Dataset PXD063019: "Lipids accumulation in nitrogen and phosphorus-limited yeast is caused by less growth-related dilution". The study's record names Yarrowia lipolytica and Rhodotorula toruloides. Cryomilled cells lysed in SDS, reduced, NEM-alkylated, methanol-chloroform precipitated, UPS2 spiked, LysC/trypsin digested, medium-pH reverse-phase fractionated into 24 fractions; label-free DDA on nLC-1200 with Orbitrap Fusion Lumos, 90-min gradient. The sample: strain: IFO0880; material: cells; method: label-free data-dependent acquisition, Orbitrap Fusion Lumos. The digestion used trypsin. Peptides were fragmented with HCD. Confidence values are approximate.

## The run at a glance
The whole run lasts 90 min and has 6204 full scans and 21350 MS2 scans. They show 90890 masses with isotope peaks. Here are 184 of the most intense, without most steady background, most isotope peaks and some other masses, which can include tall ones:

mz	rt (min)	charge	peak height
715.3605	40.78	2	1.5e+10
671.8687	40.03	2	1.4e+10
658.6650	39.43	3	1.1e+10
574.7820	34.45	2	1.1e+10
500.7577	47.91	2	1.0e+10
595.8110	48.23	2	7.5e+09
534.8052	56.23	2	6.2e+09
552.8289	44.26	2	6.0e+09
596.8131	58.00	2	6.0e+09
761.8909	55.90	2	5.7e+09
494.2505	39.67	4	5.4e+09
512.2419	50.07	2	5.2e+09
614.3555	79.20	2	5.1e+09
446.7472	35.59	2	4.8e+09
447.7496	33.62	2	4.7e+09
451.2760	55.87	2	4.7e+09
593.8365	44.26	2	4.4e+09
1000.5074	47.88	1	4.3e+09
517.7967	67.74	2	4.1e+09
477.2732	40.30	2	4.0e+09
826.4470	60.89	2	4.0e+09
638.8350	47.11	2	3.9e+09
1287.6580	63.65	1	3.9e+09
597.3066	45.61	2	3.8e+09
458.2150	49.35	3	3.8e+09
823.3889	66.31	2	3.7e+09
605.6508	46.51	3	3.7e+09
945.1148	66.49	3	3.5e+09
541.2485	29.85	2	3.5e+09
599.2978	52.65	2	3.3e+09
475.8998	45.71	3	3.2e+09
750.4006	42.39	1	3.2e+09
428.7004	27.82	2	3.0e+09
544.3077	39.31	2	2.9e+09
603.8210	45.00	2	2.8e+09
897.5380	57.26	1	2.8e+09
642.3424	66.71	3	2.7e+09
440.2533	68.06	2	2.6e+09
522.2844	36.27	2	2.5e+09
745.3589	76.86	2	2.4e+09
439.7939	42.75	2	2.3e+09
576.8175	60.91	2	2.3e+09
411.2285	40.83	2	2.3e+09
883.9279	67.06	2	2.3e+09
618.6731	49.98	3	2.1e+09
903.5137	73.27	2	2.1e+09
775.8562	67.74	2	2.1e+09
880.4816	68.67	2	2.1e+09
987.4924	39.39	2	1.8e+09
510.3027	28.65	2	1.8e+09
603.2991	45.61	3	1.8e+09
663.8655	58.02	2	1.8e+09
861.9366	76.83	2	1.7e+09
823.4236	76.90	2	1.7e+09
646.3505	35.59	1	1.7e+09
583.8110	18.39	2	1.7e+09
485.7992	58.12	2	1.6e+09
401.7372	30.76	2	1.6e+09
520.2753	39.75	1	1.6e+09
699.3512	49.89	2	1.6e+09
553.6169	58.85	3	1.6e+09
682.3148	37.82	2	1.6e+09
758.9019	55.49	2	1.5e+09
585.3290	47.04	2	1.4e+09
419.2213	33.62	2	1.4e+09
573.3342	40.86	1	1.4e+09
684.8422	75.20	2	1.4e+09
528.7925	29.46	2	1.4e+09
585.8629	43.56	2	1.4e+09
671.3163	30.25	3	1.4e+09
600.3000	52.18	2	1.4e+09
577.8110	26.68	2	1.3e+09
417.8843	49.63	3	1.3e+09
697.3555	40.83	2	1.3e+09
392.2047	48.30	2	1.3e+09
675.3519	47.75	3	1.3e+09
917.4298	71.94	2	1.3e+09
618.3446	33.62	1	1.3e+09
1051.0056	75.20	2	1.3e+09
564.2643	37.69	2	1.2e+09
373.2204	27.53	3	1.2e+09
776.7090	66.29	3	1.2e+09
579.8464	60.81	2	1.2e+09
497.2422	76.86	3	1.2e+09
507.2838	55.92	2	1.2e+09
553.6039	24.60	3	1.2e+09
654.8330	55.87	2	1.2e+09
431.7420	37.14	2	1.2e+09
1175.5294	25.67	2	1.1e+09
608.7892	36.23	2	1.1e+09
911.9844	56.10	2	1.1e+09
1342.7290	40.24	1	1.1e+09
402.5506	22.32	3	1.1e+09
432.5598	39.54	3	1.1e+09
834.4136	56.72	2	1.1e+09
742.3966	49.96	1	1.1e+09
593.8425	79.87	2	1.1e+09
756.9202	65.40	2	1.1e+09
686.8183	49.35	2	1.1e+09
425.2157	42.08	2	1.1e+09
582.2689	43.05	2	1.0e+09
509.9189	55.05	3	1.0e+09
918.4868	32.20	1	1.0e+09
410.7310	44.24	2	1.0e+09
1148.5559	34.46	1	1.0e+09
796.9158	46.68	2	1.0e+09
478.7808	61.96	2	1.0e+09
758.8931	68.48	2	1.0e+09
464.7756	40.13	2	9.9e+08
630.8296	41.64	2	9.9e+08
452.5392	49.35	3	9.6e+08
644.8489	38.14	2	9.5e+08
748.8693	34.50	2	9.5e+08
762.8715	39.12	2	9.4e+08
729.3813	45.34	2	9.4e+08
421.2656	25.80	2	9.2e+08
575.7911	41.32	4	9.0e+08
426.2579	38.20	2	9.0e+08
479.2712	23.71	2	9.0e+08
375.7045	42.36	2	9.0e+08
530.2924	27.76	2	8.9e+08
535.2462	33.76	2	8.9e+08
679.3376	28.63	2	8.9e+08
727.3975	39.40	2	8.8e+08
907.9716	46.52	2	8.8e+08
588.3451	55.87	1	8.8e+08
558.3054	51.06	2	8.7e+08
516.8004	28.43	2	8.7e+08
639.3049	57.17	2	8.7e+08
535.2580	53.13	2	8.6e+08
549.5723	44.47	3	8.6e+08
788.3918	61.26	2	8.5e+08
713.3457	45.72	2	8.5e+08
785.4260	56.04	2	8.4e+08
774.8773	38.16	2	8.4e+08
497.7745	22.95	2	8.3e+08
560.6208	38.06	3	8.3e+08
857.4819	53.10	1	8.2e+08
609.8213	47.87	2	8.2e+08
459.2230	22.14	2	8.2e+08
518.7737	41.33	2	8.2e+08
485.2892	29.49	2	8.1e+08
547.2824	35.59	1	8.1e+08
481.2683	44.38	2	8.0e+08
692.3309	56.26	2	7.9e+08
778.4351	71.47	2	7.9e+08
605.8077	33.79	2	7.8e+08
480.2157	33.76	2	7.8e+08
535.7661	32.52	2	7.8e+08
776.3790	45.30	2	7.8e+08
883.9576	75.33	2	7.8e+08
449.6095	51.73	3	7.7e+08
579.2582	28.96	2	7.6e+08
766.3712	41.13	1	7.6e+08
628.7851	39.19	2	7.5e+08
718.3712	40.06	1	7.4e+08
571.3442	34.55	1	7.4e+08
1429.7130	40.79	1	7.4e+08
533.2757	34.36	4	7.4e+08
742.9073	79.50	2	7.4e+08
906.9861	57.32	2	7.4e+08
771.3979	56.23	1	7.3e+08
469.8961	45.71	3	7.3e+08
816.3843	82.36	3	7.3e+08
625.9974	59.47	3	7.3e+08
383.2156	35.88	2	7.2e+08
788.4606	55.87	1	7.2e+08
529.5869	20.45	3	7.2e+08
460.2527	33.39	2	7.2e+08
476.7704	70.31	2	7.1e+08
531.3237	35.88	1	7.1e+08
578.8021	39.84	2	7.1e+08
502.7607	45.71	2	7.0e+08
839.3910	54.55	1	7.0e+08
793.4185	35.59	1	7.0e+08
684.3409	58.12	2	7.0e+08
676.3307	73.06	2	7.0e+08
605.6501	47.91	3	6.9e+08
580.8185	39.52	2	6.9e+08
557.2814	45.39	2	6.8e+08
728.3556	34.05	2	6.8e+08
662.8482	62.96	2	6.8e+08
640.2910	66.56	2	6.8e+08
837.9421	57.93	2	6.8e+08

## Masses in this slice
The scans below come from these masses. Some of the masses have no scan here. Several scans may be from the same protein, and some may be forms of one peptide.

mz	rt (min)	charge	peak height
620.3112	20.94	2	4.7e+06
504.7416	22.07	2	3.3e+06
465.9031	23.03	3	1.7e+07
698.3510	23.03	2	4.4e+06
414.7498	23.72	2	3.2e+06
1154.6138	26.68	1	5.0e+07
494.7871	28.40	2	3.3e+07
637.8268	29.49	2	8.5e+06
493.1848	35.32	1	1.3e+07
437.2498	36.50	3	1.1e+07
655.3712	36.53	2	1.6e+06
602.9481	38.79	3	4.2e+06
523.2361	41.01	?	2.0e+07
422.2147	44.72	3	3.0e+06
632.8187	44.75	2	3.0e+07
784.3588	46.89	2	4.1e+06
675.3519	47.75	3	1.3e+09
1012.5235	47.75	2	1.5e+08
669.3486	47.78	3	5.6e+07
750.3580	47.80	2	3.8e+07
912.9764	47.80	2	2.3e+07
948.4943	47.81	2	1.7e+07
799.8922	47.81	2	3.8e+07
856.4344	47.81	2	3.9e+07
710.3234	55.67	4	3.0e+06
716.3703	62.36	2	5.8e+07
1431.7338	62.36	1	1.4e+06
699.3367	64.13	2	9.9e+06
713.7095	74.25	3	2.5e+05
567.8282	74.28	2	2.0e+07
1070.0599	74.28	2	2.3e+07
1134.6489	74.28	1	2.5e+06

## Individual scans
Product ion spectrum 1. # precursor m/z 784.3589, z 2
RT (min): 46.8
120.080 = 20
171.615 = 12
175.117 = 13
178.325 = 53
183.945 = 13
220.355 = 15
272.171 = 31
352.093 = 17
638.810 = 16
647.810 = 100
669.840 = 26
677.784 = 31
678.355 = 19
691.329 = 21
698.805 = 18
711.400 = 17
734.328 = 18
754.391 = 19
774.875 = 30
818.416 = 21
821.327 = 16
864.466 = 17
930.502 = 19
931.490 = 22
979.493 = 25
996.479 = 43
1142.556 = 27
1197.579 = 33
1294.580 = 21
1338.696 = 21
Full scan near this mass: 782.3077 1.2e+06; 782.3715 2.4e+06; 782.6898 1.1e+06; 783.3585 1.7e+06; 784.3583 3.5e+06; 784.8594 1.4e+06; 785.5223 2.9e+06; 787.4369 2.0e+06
Explained peaks:
120.080	imm F
175.117	y1
272.171	y2
638.810	y13-H2O(2+)
647.810	y13(2+)
678.355	y6
691.329	y14(2+)
996.479	y10
1197.579	y12
Leading candidate: GESPSNGGGFGSYVPR 0.90

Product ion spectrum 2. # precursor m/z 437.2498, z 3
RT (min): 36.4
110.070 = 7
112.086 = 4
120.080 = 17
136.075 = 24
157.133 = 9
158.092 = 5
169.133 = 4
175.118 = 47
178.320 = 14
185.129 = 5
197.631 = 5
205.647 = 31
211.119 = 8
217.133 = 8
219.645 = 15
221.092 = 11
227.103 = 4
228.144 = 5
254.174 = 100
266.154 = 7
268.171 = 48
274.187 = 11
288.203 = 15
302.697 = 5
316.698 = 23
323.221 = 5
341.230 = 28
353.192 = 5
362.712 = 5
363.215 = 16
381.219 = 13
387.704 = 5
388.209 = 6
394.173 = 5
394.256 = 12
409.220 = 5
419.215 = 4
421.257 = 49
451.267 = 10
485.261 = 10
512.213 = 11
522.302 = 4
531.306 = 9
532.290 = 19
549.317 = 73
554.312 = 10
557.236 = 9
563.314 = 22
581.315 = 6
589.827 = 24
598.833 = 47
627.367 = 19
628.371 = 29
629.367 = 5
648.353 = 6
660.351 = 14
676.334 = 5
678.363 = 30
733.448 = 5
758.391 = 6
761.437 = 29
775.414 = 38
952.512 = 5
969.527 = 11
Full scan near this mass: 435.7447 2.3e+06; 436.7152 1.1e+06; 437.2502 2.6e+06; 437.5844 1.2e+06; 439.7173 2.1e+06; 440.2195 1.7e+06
Explained peaks:
112.086	imm R-NH3
120.080	imm F
157.133	a2
158.092	y1-NH3
175.118	y1
185.129	b2
219.645	b4(2+)
227.103	int PE
228.144	int AR
268.171	b5(2+)
274.187	y2
316.698	b6(2+)
323.221	b3-H2O
341.230	b3
381.219	b7(2+)
388.209	y6(2+)
421.257	y3
485.261	y8(2+)
531.306	y4-H2O
532.290	y4-NH3
549.317	y4
554.312	y9-H2O(2+)
563.314	y9(2+)
589.827	y10-H2O(2+)
598.833	y10(2+)
660.351	y5-H2O
678.363	y5
758.391	y6-NH3
761.437	b7
775.414	y6
969.527	y8
Leading candidate: LARPPPEQFVR 0.99

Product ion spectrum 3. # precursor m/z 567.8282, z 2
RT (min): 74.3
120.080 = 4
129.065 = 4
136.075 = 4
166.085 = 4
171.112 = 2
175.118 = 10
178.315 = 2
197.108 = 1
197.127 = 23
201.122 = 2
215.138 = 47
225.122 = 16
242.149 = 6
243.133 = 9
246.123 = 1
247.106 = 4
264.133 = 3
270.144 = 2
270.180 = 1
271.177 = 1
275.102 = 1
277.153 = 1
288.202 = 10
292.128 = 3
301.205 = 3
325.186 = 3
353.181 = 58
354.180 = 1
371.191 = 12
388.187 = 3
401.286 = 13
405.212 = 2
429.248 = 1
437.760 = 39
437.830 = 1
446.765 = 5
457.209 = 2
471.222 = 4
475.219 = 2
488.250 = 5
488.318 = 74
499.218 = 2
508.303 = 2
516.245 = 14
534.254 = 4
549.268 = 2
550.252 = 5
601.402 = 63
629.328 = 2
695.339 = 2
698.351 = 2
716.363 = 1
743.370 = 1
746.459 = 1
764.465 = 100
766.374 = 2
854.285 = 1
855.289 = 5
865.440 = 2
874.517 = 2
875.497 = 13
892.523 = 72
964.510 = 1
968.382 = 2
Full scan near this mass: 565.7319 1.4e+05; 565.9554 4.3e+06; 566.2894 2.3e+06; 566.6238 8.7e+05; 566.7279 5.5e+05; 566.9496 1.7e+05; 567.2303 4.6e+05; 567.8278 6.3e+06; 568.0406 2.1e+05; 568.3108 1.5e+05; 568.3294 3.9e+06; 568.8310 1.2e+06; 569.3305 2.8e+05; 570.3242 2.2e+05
Explained peaks:
136.075	imm Y
175.118	y1
201.122	int LS
215.138	a2
225.122	b2-H2O
242.149	int IQ
243.133	b2
264.133	int QY-CO
271.177	y2-NH3
277.153	int YL
288.202	y2
292.128	int QY
301.205	y5(2+)
353.181	b3-H2O
371.191	b3
401.286	y3
405.212	int IQY
437.760	y7-H2O(2+)
446.765	y7(2+)
488.318	y4
516.245	b4-H2O
534.254	b4
601.402	y5
629.328	b5-H2O
716.363	b6-H2O
746.459	y6-H2O
764.465	y6
874.517	y7-H2O
875.497	y7-NH3
892.523	y7
Leading candidate: EIQYLSLLR 0.99

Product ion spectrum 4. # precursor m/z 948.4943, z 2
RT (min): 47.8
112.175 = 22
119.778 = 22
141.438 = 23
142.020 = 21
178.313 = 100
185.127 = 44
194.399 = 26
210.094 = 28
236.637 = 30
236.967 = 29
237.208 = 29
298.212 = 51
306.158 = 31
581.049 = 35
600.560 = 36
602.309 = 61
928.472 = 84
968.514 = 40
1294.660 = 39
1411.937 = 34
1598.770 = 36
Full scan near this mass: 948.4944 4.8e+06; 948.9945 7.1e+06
Explained peaks:
185.127	b2
298.212	b3
602.309	y6
928.472	y9
968.514	b9
1294.660	b12
1598.770	y15
Leading candidate: AILVAEYAHPTQPGEATK 0.60

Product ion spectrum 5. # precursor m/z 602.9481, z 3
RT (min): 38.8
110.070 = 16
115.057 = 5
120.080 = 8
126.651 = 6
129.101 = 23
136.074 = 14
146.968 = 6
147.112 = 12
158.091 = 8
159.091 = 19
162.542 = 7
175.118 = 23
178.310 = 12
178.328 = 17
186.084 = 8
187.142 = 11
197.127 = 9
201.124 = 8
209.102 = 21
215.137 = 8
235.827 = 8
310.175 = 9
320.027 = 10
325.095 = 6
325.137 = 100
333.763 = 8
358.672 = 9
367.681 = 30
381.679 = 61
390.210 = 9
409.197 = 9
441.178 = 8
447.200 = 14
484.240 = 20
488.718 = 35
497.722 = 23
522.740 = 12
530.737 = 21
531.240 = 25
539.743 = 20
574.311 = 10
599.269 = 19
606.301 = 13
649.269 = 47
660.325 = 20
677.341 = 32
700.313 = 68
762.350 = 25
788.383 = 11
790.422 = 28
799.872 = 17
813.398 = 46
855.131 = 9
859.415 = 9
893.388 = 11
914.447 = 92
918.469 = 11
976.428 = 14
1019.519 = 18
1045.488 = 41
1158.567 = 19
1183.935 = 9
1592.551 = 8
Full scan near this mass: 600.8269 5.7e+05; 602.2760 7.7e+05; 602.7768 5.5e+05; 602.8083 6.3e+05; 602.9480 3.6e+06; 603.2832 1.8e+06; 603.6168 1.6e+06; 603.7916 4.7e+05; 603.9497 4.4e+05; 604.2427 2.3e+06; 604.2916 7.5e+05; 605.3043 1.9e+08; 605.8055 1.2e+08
Explained peaks: none made
Leading candidate: no reliable match

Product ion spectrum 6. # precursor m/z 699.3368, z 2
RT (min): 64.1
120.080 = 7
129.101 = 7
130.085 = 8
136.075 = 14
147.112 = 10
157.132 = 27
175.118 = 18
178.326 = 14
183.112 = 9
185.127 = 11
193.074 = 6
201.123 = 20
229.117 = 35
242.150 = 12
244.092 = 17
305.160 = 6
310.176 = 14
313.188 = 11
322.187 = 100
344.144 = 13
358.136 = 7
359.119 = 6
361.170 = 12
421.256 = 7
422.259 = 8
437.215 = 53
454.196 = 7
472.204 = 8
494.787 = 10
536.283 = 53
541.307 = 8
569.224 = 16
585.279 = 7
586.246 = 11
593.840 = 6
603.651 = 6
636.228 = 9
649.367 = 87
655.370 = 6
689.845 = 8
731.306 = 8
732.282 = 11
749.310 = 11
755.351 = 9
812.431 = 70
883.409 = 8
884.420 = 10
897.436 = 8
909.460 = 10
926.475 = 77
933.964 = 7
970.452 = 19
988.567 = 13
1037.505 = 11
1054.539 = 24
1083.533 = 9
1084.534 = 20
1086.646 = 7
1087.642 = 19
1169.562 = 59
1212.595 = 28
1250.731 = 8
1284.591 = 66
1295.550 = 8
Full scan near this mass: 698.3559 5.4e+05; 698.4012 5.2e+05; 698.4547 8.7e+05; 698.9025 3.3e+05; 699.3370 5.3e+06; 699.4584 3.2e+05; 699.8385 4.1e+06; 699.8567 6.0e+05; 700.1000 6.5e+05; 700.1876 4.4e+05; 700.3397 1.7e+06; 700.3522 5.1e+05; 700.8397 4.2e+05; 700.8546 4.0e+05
Explained peaks:
120.080	imm F
136.075	imm Y
175.118	y1
201.123	a2
229.117	b2
244.092	int DQ
305.160	y2-NH3
322.187	y2
344.144	b3
358.136	int DQN
359.119	int DDQ
437.215	y3
454.196	b4-H2O
472.204	b4
536.283	y4
569.224	b5-NH3
585.279	y9(2+)
586.246	b5
649.367	y5
731.306	b6-H2O
732.282	b6-NH3
749.310	b6
812.431	y6
909.460	y7-NH3
926.475	y7
1037.505	y8-NH3
1054.539	y8
1169.562	y9
1284.591	y10
Leading candidate: IDDQNYLVDFR 0.99

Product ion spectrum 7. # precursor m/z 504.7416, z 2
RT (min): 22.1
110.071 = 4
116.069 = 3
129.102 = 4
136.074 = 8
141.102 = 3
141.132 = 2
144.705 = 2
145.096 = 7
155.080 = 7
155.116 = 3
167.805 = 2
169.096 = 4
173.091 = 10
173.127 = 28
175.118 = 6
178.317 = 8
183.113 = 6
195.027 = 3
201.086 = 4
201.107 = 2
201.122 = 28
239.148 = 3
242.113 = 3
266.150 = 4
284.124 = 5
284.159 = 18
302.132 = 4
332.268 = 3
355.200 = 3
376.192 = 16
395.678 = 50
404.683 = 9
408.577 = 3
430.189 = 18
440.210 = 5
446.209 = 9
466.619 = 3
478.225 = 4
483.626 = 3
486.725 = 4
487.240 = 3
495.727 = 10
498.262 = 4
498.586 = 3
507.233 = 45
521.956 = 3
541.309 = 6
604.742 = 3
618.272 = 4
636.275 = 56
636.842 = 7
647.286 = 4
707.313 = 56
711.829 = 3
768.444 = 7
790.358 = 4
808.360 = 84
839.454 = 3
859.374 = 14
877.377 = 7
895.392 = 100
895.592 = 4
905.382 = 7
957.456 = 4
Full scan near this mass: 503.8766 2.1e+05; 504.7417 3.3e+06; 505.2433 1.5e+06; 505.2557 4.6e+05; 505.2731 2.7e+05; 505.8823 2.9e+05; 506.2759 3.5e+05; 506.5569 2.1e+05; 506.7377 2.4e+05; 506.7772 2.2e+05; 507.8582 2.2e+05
Explained peaks:
145.096	int TA-CO
155.080	int TA-H2O
173.091	int TA
173.127	a2
175.118	y1
183.113	b2-H2O
201.086	int AE
201.122	b2
284.124	int TAE-H2O
284.159	b3-H2O
302.132	int TAE
355.200	b4-H2O
376.192	y3
395.678	y7-H2O(2+)
404.683	y7(2+)
507.233	y4
636.275	y5
707.313	y6
808.360	y7
877.377	y8-H2O
895.392	y8
Leading candidate: ISTAEMSNR 0.99

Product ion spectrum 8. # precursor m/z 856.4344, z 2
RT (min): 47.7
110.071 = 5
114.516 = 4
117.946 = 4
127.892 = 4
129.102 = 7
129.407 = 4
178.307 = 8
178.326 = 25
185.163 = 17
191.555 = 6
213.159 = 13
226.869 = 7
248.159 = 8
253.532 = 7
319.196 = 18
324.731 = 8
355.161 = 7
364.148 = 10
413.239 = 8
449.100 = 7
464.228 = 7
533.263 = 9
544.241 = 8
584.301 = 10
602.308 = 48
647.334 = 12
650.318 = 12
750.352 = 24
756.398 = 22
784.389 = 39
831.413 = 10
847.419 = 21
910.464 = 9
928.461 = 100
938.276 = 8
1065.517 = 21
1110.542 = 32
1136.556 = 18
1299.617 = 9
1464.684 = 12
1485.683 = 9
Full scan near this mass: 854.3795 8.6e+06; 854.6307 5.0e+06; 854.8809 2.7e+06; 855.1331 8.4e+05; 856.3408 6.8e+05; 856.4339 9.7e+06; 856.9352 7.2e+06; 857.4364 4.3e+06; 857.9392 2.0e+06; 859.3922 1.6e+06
Explained peaks:
110.071	imm H
129.102	y1-H2O
185.163	a2
213.159	b2
248.159	y2
319.196	y3
364.148	int AEY
413.239	b4
533.263	y10(2+)
584.301	y6-H2O
602.308	y6
647.334	b6
650.318	y12(2+)
750.352	y14(2+)
756.398	a7
784.389	b7
831.413	y8
847.419	parent-H2O(2+)
910.464	y9-H2O
928.461	y9
1065.517	y10
1110.542	b10
1136.556	y11
1299.617	y12
1464.684	b14
Leading candidate: LVAEYAHPTQPGEATK 0.99

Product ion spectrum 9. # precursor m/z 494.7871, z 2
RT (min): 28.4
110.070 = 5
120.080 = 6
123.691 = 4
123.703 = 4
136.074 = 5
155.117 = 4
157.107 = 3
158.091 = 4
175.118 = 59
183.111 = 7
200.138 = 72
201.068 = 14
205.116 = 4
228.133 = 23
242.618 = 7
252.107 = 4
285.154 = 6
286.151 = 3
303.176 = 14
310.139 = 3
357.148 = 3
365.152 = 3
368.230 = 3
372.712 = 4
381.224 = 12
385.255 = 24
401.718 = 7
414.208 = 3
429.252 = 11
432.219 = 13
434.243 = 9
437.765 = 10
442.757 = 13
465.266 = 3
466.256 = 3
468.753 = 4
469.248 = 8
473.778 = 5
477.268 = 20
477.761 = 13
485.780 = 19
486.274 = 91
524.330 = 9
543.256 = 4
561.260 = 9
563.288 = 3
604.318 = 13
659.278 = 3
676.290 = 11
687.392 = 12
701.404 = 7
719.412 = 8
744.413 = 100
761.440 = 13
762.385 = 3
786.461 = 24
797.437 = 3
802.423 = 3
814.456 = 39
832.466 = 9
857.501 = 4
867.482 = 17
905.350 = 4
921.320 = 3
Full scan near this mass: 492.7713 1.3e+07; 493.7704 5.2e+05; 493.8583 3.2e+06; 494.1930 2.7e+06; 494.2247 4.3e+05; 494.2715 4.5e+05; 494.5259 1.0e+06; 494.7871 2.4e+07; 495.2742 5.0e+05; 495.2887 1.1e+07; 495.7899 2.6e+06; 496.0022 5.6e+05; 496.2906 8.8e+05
Explained peaks:
136.074	imm Y
157.107	y1-H2O
158.091	y1-NH3
175.118	y1
200.138	a2
228.133	b2
285.154	b3
368.230	y3-NH3
372.712	y6-NH3(2+)
381.224	y6(2+)
385.255	y3
429.252	y7-NH3(2+)
437.765	y7(2+)
485.780	parent-H2O(2+)
486.274	parent-NH3(2+)
524.330	y4-NH3
604.318	b5
687.392	y5-NH3
744.413	y6-NH3
761.440	y6
786.461	a7
814.456	b7
857.501	y7-NH3
Leading candidate: NLGYRPIR 0.70

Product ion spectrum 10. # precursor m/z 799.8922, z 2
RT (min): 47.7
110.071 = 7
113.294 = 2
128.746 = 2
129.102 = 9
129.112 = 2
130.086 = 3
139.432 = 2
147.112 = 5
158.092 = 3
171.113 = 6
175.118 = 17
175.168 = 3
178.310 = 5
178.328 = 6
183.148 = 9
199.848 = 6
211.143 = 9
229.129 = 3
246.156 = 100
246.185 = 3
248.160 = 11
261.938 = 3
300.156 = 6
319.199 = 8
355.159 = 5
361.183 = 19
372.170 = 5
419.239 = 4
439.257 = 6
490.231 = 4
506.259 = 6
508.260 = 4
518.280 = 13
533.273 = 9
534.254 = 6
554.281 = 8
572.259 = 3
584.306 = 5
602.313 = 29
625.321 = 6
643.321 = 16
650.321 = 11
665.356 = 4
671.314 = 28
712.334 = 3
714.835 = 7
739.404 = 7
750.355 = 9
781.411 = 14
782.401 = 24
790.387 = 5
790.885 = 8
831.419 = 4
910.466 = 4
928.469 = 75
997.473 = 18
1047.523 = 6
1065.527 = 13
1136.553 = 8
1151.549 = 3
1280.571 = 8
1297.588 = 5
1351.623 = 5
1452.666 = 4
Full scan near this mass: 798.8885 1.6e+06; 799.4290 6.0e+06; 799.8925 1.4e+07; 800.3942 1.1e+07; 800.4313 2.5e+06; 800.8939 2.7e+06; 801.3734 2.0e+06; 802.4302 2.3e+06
Against scan 8, this peptide measures about 113.08 Da lighter. The two peak together, so the shorter may have broken off the longer in the ion source. The peaks in common include scan 8's y6, y8, y9, y10, y10(2+), y11, y12(2+) and y14(2+). Moved by the same mass: that scan's b4 to 300.156 (b3 here), b6 to 534.254 (b5 here), b7 to 671.314 (b6 here), b10 to 997.473 (b9 here), b14 to 1351.623 (b13 here).
Explained peaks:
110.071	imm H
129.102	y1-H2O
130.086	y1-NH3
147.112	y1
171.113	b2
248.160	y2
300.156	b3
319.199	y3
355.159	int PGEA
490.231	b9-H2O(2+)
506.259	a5
533.273	y10(2+)
534.254	b5
584.306	y6-H2O
602.313	y6
643.321	a6
650.321	y12(2+)
671.314	b6
714.835	y13(2+)
750.355	y14(2+)
790.885	parent-H2O(2+)
831.419	y8
910.466	y9-H2O
928.469	y9
997.473	b9
1047.523	y10-H2O
1065.527	y10
1136.553	y11
1151.549	b11
1280.571	b12
1351.623	b13
1452.666	b14
Leading candidate: VAEYAHPTQPGEATK 0.99

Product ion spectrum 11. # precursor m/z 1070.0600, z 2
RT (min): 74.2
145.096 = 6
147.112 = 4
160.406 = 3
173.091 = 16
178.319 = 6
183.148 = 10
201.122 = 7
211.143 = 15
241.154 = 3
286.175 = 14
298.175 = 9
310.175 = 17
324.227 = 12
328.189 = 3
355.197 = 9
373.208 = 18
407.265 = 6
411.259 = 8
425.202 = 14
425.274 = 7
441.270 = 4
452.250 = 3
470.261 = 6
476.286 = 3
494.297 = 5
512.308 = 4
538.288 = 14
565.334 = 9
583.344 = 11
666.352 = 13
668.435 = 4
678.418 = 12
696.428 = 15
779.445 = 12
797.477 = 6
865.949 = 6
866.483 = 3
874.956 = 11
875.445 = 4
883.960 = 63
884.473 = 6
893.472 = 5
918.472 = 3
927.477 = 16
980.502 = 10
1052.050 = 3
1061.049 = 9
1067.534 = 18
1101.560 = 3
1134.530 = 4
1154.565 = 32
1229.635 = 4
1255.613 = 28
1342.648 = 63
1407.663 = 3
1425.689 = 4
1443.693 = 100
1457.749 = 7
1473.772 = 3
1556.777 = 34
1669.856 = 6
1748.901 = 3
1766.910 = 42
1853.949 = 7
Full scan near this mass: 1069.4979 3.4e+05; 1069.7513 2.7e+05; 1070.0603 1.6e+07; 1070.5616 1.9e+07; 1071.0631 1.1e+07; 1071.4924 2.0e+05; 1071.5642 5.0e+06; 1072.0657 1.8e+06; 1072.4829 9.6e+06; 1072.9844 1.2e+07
Explained peaks:
145.096	a2
147.112	y1
173.091	b2
183.148	int PL-CO
201.122	int LS
211.143	int PL
286.175	b3
298.175	int LSP
310.175	y2
324.227	int PLL
355.197	b4-H2O
373.208	b4
411.259	int LSPL
425.202	y3
425.274	int PLLT
452.250	b5-H2O
470.261	b5
512.308	int PLLTS
538.288	y4
565.334	b6-H2O
583.344	b6
668.435	a7
678.418	b7-H2O
696.428	b7
797.477	b8
874.956	y16-H2O(2+)
883.960	y16(2+)
893.472	y7
918.472	y17-H2O(2+)
927.477	y17(2+)
980.502	y8
1061.049	parent-H2O(2+)
1067.534	y9
1154.565	y10
1255.613	y11
1342.648	y12
1425.689	y13-H2O
1443.693	y13
1473.772	b15
1556.777	y14
1669.856	y15
1748.901	y16-H2O
1766.910	y16
1853.949	y17
Leading candidate: TALSPLLTSTSSSNLQLDYK 0.99

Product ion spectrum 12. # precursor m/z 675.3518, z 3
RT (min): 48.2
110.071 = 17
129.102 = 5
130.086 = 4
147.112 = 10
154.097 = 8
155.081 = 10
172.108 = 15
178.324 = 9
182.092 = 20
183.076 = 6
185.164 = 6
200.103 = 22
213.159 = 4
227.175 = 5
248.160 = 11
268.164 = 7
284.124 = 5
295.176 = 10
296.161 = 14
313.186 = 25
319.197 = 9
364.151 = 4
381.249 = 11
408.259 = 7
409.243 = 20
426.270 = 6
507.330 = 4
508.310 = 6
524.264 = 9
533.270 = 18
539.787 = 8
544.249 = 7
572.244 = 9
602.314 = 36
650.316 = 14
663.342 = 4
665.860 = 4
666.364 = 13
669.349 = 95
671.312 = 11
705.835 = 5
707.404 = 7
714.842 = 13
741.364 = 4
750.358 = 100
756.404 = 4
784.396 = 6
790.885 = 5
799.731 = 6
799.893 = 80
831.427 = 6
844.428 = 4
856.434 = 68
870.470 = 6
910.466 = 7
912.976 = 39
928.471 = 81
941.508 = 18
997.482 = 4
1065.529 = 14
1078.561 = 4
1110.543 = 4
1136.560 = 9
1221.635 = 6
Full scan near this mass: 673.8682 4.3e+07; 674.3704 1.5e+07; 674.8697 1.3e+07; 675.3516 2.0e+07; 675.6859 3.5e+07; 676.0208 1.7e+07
Relative to scan 8, the neutral mass is about 312.18 Da heavier. The peaks in common include that scan's y3, y6, y9, y10, y10(2+), y11, y12(2+) and y14(2+).
Explained peaks:
110.071	imm H
129.102	y1-H2O
130.086	y1-NH3
147.112	y1
155.081	int PG
172.108	a2
182.092	b2-H2O
183.076	b2-NH3
185.164	int LV-CO
200.103	b2
213.159	int LV
227.175	int IL
248.160	y2
284.124	int PGE
295.176	b3-H2O
296.161	b3-NH3
313.186	b3
319.197	y3
364.151	int AEY
408.259	b4-H2O
409.243	b4-NH3
426.270	b4
507.330	b5-H2O
508.310	b5-NH3
524.264	y10-H2O(2+)
533.270	y10(2+)
539.787	b10-H2O(2+)
602.314	y6
650.316	y12(2+)
669.349	parent-H2O(3+)
705.835	y13-H2O(2+)
707.404	b7-H2O
714.842	y13(2+)
750.358	y14(2+)
790.885	y15-H2O(2+)
799.893	y15(2+)
844.428	b16-H2O(2+)
856.434	y16(2+)
870.470	b8-H2O
910.466	y9-H2O
912.976	y17(2+)
928.471	y9
941.508	b9-H2O
1065.529	y10
1078.561	b10-H2O
1136.560	y11
Leading candidate: QAILVAEYAHPTQPGEATK 0.99

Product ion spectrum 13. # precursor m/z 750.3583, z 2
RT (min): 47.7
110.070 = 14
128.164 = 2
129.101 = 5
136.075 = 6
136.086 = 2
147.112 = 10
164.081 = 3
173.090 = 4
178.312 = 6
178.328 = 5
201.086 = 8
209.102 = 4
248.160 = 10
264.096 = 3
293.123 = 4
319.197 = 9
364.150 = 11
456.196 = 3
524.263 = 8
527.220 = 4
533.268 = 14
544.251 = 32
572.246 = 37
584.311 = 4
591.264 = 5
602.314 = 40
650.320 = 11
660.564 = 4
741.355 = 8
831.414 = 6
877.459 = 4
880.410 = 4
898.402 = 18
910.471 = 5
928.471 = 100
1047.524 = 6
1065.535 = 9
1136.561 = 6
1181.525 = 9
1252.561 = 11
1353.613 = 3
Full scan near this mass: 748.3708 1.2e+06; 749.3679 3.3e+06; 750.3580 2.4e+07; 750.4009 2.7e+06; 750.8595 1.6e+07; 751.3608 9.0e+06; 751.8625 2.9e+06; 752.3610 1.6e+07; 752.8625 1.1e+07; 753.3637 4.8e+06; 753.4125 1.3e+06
Relative to scan 10, the neutral mass is about 99.07 Da lighter. The two peak together, so the shorter may have broken off the longer in the ion source. The peaks in common include that scan's y3, y6, y8, y9, y10, y10(2+), y11 and y12(2+). Shifted by that mass: that scan's b3 to 201.086 (b2 here), b6 to 572.246 (b5 here), b9 to 898.402 (b8 here), b12 to 1181.525 (b11 here), b13 to 1252.561 (b12 here).
Explained peaks:
110.070	imm H
129.101	y1-H2O
136.075	imm Y
147.112	y1
173.090	a2
201.086	b2
209.102	int AH
248.160	y2
319.197	y3
364.150	b3
524.263	y10-H2O(2+)
533.268	y10(2+)
544.251	a5
572.246	b5
591.264	b11(2+)
602.314	y6
650.320	y12(2+)
741.355	parent-H2O(2+)
831.414	y8
898.402	b8
910.471	y9-H2O
928.471	y9
1047.524	y10-H2O
1065.535	y10
1136.561	y11
1181.525	b11
1252.561	b12
1353.613	b13
Leading candidate: AEYAHPTQPGEATK 0.99

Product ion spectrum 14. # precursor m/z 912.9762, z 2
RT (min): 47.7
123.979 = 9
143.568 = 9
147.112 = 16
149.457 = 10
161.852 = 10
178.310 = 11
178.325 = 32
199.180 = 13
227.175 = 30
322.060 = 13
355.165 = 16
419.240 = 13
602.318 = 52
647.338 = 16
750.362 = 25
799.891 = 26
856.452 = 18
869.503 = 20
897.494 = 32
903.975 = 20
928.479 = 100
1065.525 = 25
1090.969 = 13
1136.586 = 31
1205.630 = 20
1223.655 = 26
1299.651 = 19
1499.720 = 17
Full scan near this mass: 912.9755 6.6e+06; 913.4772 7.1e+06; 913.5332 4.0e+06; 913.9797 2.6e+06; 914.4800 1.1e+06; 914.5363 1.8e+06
Relative to scan 8, the neutral mass is about 113.08 Da heavier. The two peak together, so the shorter may have broken off the longer in the ion source. The peaks in common include that scan's y6, y9, y10 and y14(2+).
Explained peaks:
147.112	y1
199.180	a2
227.175	b2
355.165	int PGEA
602.318	y6
750.362	y14(2+)
799.891	y15(2+)
856.452	y16(2+)
897.494	b8
903.975	parent-H2O(2+)
928.479	y9
1065.525	y10
1136.586	y11
1205.630	b11-H2O
1223.655	b11
1299.651	y12
1499.720	y14
Leading candidate: ILVAEYAHPTQPGEATK 0.99

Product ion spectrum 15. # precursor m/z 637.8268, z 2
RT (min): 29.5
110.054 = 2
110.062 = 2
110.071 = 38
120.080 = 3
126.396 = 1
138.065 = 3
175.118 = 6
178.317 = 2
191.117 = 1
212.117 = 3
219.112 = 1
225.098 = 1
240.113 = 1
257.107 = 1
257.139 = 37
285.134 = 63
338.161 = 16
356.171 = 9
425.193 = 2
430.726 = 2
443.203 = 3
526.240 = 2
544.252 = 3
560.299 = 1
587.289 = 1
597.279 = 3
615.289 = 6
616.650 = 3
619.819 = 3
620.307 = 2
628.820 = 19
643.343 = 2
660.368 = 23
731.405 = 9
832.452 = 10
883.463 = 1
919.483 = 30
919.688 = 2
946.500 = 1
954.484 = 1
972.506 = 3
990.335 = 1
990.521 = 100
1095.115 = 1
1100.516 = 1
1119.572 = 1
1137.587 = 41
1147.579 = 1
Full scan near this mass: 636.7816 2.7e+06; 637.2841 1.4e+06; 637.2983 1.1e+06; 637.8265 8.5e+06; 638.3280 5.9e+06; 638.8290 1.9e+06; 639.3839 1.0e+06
Explained peaks:
110.071	imm H
120.080	imm F
175.118	y1
191.117	int FA-CO
219.112	int FA
257.139	a2
285.134	b2
338.161	b3-H2O
356.171	b3
425.193	b4-H2O
443.203	b4
526.240	b5-H2O
544.252	b5
587.289	a6
597.279	b6-H2O
615.289	b6
628.820	parent-H2O(2+)
643.343	y6-NH3
660.368	y6
731.405	y7
832.452	y8
919.483	y9
972.506	y10-H2O
990.521	y10
1119.572	y11-H2O
1137.587	y11
Leading candidate: HFASTAPSTSLR 0.99

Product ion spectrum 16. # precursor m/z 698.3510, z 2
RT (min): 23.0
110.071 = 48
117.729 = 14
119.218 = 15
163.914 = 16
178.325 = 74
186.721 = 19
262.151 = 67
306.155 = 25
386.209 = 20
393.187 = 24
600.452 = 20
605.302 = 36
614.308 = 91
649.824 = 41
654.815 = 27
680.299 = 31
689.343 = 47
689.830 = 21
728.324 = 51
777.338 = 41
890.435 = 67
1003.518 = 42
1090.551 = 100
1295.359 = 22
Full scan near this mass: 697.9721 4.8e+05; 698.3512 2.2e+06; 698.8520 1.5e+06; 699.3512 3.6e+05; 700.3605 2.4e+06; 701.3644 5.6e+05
Explained peaks:
110.071	imm H
262.151	y2
306.155	b3
393.187	b4
605.302	y11-H2O(2+)
614.308	y11(2+)
649.824	y12(2+)
689.343	parent-H2O(2+)
689.830	parent-NH3(2+)
777.338	y7
890.435	y8
1003.518	y9
1090.551	y10
Leading candidate: PAHSIINQASDSR 0.99

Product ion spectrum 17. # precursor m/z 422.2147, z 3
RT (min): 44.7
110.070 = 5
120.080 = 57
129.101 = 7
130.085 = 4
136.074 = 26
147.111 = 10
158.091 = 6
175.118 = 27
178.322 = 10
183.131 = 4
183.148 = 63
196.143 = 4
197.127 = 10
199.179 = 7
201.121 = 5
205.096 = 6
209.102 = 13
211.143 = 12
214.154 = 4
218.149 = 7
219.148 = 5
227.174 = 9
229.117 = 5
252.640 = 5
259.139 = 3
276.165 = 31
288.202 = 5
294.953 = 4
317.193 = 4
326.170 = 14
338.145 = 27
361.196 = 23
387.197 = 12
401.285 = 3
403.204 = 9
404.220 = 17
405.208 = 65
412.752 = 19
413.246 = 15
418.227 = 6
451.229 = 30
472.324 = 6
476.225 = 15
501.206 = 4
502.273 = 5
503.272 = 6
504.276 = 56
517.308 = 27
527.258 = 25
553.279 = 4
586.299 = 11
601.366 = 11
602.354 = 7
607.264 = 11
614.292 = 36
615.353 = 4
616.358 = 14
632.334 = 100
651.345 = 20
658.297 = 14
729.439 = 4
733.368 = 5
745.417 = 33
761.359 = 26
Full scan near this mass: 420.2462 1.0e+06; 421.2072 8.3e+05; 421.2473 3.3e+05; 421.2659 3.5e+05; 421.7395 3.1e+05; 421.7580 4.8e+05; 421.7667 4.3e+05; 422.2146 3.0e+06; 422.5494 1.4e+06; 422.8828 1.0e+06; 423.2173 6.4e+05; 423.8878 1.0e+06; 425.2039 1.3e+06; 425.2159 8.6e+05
Explained peaks:
110.070	imm H
120.080	imm F
136.074	imm Y
158.091	y1-NH3
175.118	y1
201.121	int VE-CO
209.102	b2
229.117	int VE
252.640	y4(2+)
259.139	y2-NH3
276.165	y2
338.145	b3
387.197	y3-H2O
405.208	y3
451.229	b4
504.276	y4
586.299	a5
614.292	b5
651.345	y5
733.368	a6
761.359	b6
Leading candidate: AHELYFVETR 0.99

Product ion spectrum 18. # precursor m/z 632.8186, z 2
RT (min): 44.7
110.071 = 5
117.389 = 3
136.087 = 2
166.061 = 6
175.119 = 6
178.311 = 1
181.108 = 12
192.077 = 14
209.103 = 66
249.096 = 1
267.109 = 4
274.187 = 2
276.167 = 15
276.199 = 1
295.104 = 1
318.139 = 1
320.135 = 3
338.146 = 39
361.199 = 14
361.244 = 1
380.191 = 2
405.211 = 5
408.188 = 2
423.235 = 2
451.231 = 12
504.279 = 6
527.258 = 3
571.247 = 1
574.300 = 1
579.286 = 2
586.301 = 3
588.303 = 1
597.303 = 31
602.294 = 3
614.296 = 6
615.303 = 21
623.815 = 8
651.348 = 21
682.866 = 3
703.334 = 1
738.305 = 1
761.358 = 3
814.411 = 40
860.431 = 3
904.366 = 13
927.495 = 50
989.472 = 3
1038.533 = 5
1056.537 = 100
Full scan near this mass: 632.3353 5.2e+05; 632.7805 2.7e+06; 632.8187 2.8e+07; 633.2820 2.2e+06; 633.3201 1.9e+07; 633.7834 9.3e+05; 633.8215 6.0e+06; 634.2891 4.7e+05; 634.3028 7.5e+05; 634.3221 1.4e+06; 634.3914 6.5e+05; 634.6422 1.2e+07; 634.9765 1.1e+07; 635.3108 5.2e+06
The same neutral mass as scan 17, at another charge and at about the same time. Recurring here: that scan's b4, b5, b6, y1, y2, y3, y4 and y5.
Explained peaks:
110.071	imm H
175.119	y1
181.108	a2
209.103	b2
249.096	int HE-H2O
267.109	int HE
276.167	y2
320.135	b3-H2O
338.146	b3
380.191	int HEL
405.211	y3
423.235	a4
451.231	b4
504.279	y4
586.301	a5
597.303	y9(2+)
614.296	b5
623.815	parent-H2O(2+)
651.348	y5
761.358	b6
814.411	y6
860.431	b7
927.495	y7
989.472	b8
1038.533	y8-H2O
1056.537	y8
Leading candidate: AHELYFVETR 0.99

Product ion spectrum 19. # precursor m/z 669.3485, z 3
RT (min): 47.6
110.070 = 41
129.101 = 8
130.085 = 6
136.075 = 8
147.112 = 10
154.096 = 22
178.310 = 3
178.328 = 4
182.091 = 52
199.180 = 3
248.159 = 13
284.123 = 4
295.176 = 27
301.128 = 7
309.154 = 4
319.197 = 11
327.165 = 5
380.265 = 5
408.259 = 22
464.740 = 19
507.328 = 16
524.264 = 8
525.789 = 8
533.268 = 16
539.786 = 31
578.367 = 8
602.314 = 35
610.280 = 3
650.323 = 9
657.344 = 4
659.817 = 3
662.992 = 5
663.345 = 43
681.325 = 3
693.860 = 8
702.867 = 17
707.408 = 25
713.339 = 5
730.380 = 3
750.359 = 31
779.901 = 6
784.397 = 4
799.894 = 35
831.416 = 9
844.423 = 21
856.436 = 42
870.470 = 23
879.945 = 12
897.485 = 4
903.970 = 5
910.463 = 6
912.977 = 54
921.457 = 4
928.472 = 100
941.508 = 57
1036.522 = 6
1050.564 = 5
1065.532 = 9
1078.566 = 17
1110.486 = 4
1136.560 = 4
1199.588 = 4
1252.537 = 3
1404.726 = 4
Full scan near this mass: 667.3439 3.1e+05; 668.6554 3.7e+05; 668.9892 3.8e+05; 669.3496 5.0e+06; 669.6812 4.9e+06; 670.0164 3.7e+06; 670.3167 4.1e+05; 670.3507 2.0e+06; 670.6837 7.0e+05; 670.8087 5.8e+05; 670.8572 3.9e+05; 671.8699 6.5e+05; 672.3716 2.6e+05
Explained peaks: none made
Leading candidate: unassigned

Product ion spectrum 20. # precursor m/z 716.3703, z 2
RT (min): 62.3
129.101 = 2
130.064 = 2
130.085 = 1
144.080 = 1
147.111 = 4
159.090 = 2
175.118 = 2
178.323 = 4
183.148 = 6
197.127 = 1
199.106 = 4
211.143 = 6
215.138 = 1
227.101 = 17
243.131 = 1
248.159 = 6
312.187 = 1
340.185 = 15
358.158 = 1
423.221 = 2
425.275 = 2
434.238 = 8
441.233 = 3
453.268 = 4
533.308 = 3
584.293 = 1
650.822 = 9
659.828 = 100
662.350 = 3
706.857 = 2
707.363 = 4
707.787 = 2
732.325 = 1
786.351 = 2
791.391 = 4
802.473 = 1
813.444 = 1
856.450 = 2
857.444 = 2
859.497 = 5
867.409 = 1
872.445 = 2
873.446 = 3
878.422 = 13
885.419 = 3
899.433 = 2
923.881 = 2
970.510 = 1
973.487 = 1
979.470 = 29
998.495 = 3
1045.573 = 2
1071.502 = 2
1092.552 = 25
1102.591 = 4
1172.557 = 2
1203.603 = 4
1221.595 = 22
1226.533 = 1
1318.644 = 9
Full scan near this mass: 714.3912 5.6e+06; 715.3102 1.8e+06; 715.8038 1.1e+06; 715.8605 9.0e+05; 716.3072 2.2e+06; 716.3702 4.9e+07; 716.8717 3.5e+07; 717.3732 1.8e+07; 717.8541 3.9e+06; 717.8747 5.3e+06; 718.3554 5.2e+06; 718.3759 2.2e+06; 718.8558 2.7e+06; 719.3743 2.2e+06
Explained peaks:
129.101	y1-H2O
130.085	y1-NH3
147.111	y1
159.090	imm W
183.148	a2
197.127	int LT-H2O
199.106	int PE-CO
211.143	b2
215.138	int LT
227.101	int PE
243.131	int EL
248.159	y2
312.187	a3
340.185	b3
358.158	int EEV
425.275	a4
434.238	y3
441.233	int PELT
453.268	b4
533.308	y4
650.822	y11-H2O(2+)
659.828	y11(2+)
662.350	y5
707.363	parent-H2O(2+)
791.391	y6
878.422	y7
899.433	b8
970.510	a9
979.470	y8
998.495	b9
1092.552	y9
1221.595	y10
1318.644	y11
Leading candidate: IPELTSEEVWTK 0.99

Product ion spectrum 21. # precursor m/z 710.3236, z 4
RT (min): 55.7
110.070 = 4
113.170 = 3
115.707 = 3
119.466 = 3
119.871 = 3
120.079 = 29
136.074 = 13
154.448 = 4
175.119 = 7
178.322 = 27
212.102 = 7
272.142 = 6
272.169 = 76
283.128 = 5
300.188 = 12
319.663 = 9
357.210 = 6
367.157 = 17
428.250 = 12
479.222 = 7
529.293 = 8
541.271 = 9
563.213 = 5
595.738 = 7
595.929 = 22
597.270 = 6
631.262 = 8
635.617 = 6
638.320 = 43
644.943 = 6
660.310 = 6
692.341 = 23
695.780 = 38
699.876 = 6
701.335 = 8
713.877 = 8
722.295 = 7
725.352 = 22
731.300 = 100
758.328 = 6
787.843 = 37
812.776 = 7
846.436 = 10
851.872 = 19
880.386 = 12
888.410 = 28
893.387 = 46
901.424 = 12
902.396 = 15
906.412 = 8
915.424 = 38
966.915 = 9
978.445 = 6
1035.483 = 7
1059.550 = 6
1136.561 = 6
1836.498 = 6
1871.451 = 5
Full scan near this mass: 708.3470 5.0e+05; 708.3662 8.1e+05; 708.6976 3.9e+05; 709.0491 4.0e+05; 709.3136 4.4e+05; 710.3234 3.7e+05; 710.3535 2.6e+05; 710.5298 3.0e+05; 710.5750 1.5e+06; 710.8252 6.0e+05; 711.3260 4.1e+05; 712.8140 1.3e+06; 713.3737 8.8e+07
Explained peaks:
110.070	imm H
120.079	imm F
136.074	imm Y
175.119	y1
272.169	y2
319.663	y6(2+)
367.157	int PPGD
541.271	y5
595.738	b10(2+)
631.262	b11(2+)
638.320	y6
660.310	b6
695.780	b12(2+)
722.295	b13-H2O(2+)
725.352	y7
731.300	b13(2+)
787.843	b14(2+)
851.872	b15(2+)
888.410	y8
893.387	b16-H2O(2+)
902.396	b16(2+)
966.915	b17-H2O(2+)
1035.483	y9
Leading candidate: RMVEGSHYDDAEAIQTFYSPPGDPR 0.99

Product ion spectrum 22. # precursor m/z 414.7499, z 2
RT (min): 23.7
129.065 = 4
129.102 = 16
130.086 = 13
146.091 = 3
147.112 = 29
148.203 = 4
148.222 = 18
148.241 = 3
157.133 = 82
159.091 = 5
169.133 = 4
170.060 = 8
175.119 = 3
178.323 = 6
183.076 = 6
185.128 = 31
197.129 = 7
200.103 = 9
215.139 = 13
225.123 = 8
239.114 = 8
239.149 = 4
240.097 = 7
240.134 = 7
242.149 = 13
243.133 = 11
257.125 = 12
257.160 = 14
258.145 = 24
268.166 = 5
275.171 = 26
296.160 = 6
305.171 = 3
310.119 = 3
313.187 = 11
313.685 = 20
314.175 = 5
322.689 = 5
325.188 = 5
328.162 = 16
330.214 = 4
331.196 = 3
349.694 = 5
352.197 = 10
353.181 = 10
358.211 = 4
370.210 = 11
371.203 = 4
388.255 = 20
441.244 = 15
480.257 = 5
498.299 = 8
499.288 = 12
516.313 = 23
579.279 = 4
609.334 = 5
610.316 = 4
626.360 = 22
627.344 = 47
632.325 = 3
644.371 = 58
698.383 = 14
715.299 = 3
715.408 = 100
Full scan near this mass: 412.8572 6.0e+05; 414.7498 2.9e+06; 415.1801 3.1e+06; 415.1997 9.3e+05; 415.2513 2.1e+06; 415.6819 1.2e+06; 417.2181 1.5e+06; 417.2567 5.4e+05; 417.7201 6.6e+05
Explained peaks:
129.102	y1-H2O
130.086	y1-NH3
147.112	y1
157.133	a2
185.128	b2
242.149	int LQ
257.125	int QQ
257.160	y2-H2O
258.145	y2-NH3
275.171	y2
296.160	b3-NH3
313.187	b3
314.175	y5-NH3(2+)
322.689	y5(2+)
370.210	int LQQ
388.255	y3
441.244	b4
498.299	y4-H2O
499.288	y4-NH3
516.313	y4
627.344	y5-NH3
644.371	y5
Leading candidate: ALQQLQK 0.75

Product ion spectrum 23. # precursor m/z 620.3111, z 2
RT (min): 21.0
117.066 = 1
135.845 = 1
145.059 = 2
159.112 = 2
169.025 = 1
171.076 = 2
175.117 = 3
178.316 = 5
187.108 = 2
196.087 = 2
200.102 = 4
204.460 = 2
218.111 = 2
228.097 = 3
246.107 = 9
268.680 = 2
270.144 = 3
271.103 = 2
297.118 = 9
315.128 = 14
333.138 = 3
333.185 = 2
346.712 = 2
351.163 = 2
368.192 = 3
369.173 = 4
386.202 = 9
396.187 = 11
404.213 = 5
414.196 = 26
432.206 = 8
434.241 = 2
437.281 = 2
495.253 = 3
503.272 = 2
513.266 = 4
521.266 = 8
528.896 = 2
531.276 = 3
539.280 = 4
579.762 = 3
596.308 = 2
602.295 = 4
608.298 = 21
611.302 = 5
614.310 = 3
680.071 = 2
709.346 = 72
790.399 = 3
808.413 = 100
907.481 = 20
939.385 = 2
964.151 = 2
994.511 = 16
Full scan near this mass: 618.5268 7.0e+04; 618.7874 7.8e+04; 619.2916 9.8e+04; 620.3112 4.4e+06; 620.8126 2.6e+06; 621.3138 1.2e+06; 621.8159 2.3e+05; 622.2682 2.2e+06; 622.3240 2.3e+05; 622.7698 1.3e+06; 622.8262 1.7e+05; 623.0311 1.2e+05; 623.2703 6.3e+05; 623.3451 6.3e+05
Explained peaks:
117.066	a2
145.059	b2
159.112	int SV-CO
175.117	y1
187.108	int SV
218.111	a3
228.097	b3-H2O
246.107	b3
315.128	b4-H2O
333.138	b4
333.185	y3
404.213	a5
414.196	b5-H2O
432.206	b5
513.266	b6-H2O
521.266	y5
531.276	b6
539.280	y11-H2O(2+)
608.298	y6
611.302	parent-H2O(2+)
614.310	b7-H2O
709.346	y7
790.399	y8-H2O
808.413	y8
907.481	y9
994.511	y10
Leading candidate: SGTSVVTSSTASR 0.99

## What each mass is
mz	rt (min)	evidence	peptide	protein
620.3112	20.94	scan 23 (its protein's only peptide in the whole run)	SGTSVVTSSTASR	Uncharacterized protein (A0A0K3CD44) (rests on one peptide)
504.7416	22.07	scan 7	ISTAEMSNR	non-specific serine/threonine protein kinase (A0A0K3CLB2)
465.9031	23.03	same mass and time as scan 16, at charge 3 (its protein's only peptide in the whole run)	PAHSIINQASDSR	Glutamine amidotransferase type-2 domain-containing protein (A0A2T0AHY6) (rests on one peptide)
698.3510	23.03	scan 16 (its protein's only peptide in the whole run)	PAHSIINQASDSR	Glutamine amidotransferase type-2 domain-containing protein (A0A2T0AHY6) (rests on one peptide)
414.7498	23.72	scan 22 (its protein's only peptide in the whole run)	ALQQLQK (uncertain)	FGENESH: predicted gene_17.66 protein (A0A0K3CRL8), if the peptide is right (rests on one peptide)
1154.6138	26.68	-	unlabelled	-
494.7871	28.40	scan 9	NLGYRPIR (uncertain)	non-specific serine/threonine protein kinase (A0A0K3CLB2), if the peptide is right
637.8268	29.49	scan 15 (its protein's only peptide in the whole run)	HFASTAPSTSLR	RHTO0S05e02916g1_1 (A0A061AS48) (rests on one peptide)
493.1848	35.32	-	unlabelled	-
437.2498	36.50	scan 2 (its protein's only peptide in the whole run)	LARPPPEQFVR	Proteophosphoglycan ppg4 (A0A2T0AH28) (rests on one peptide)
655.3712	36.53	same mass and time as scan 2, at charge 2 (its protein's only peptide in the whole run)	LARPPPEQFVR	Proteophosphoglycan ppg4 (A0A2T0AH28) (rests on one peptide)
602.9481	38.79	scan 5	unlabelled	-
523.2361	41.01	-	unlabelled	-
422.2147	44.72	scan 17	AHELYFVETR	non-specific serine/threonine protein kinase (A0A0K3CLB2)
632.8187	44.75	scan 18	AHELYFVETR	non-specific serine/threonine protein kinase (A0A0K3CLB2)
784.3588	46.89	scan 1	GESPSNGGGFGSYVPR	Eukaryotic translation initiation factor 4E-4 (A0A2T0AHN7)
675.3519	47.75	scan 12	QAILVAEYAHPTQPGEATK	Profilin (A0A061AKI4)
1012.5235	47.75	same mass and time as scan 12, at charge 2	QAILVAEYAHPTQPGEATK	Profilin (A0A061AKI4)
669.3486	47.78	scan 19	unlabelled	-
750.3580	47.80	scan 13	AEYAHPTQPGEATK	Profilin (A0A061AKI4)
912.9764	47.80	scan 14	ILVAEYAHPTQPGEATK	Profilin (A0A061AKI4)
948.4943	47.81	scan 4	AILVAEYAHPTQPGEATK (uncertain)	Profilin (A0A061AKI4), if the peptide is right
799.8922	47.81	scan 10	VAEYAHPTQPGEATK	Profilin (A0A061AKI4)
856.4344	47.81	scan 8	LVAEYAHPTQPGEATK	Profilin (A0A061AKI4)
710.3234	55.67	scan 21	RMVEGSHYDDAEAIQTFYSPPGDPR	non-specific serine/threonine protein kinase (A0A0K3CLB2)
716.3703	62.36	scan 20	IPELTSEEVWTK	non-specific serine/threonine protein kinase (A0A0K3CLB2)
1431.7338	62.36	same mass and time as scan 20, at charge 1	IPELTSEEVWTK	non-specific serine/threonine protein kinase (A0A0K3CLB2)
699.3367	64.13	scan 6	IDDQNYLVDFR	non-specific serine/threonine protein kinase (A0A0K3CLB2)
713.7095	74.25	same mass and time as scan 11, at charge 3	TALSPLLTSTSSSNLQLDYK	Eukaryotic translation initiation factor 4E-4 (A0A2T0AHN7)
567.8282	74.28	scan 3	EIQYLSLLR	non-specific serine/threonine protein kinase (A0A0K3CLB2)
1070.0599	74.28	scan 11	TALSPLLTSTSSSNLQLDYK	Eukaryotic translation initiation factor 4E-4 (A0A2T0AHN7)
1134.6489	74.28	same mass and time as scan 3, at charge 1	EIQYLSLLR	non-specific serine/threonine protein kinase (A0A0K3CLB2)

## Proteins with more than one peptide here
- Scans 1 and 11: 2 peptides of Eukaryotic translation initiation factor 4E-4 (AAT19DRAFT_8595, A0A2T0AHN7). These scans cover residues 270-289 and 374-389 of its 447 residues.
- Scans 3, 6, 7, 17, 18, 20 and 21: 6 peptides of non-specific serine/threonine protein kinase (FGENESH: predicted gene_9.447, A0A0K3CLB2). These scans cover residues 68-76, 80-88, 396-407, 428-452, 650-659 and 676-686 of its 862 residues. Scan 9 may belong here too.
- Scans 8, 10, 12, 13 and 14: 5 peptides of Profilin (FGENESH: predicted gene_10.13, A0A061AKI4). These scans cover residues 94-112 of its 126 residues. Scan 4 may belong here too.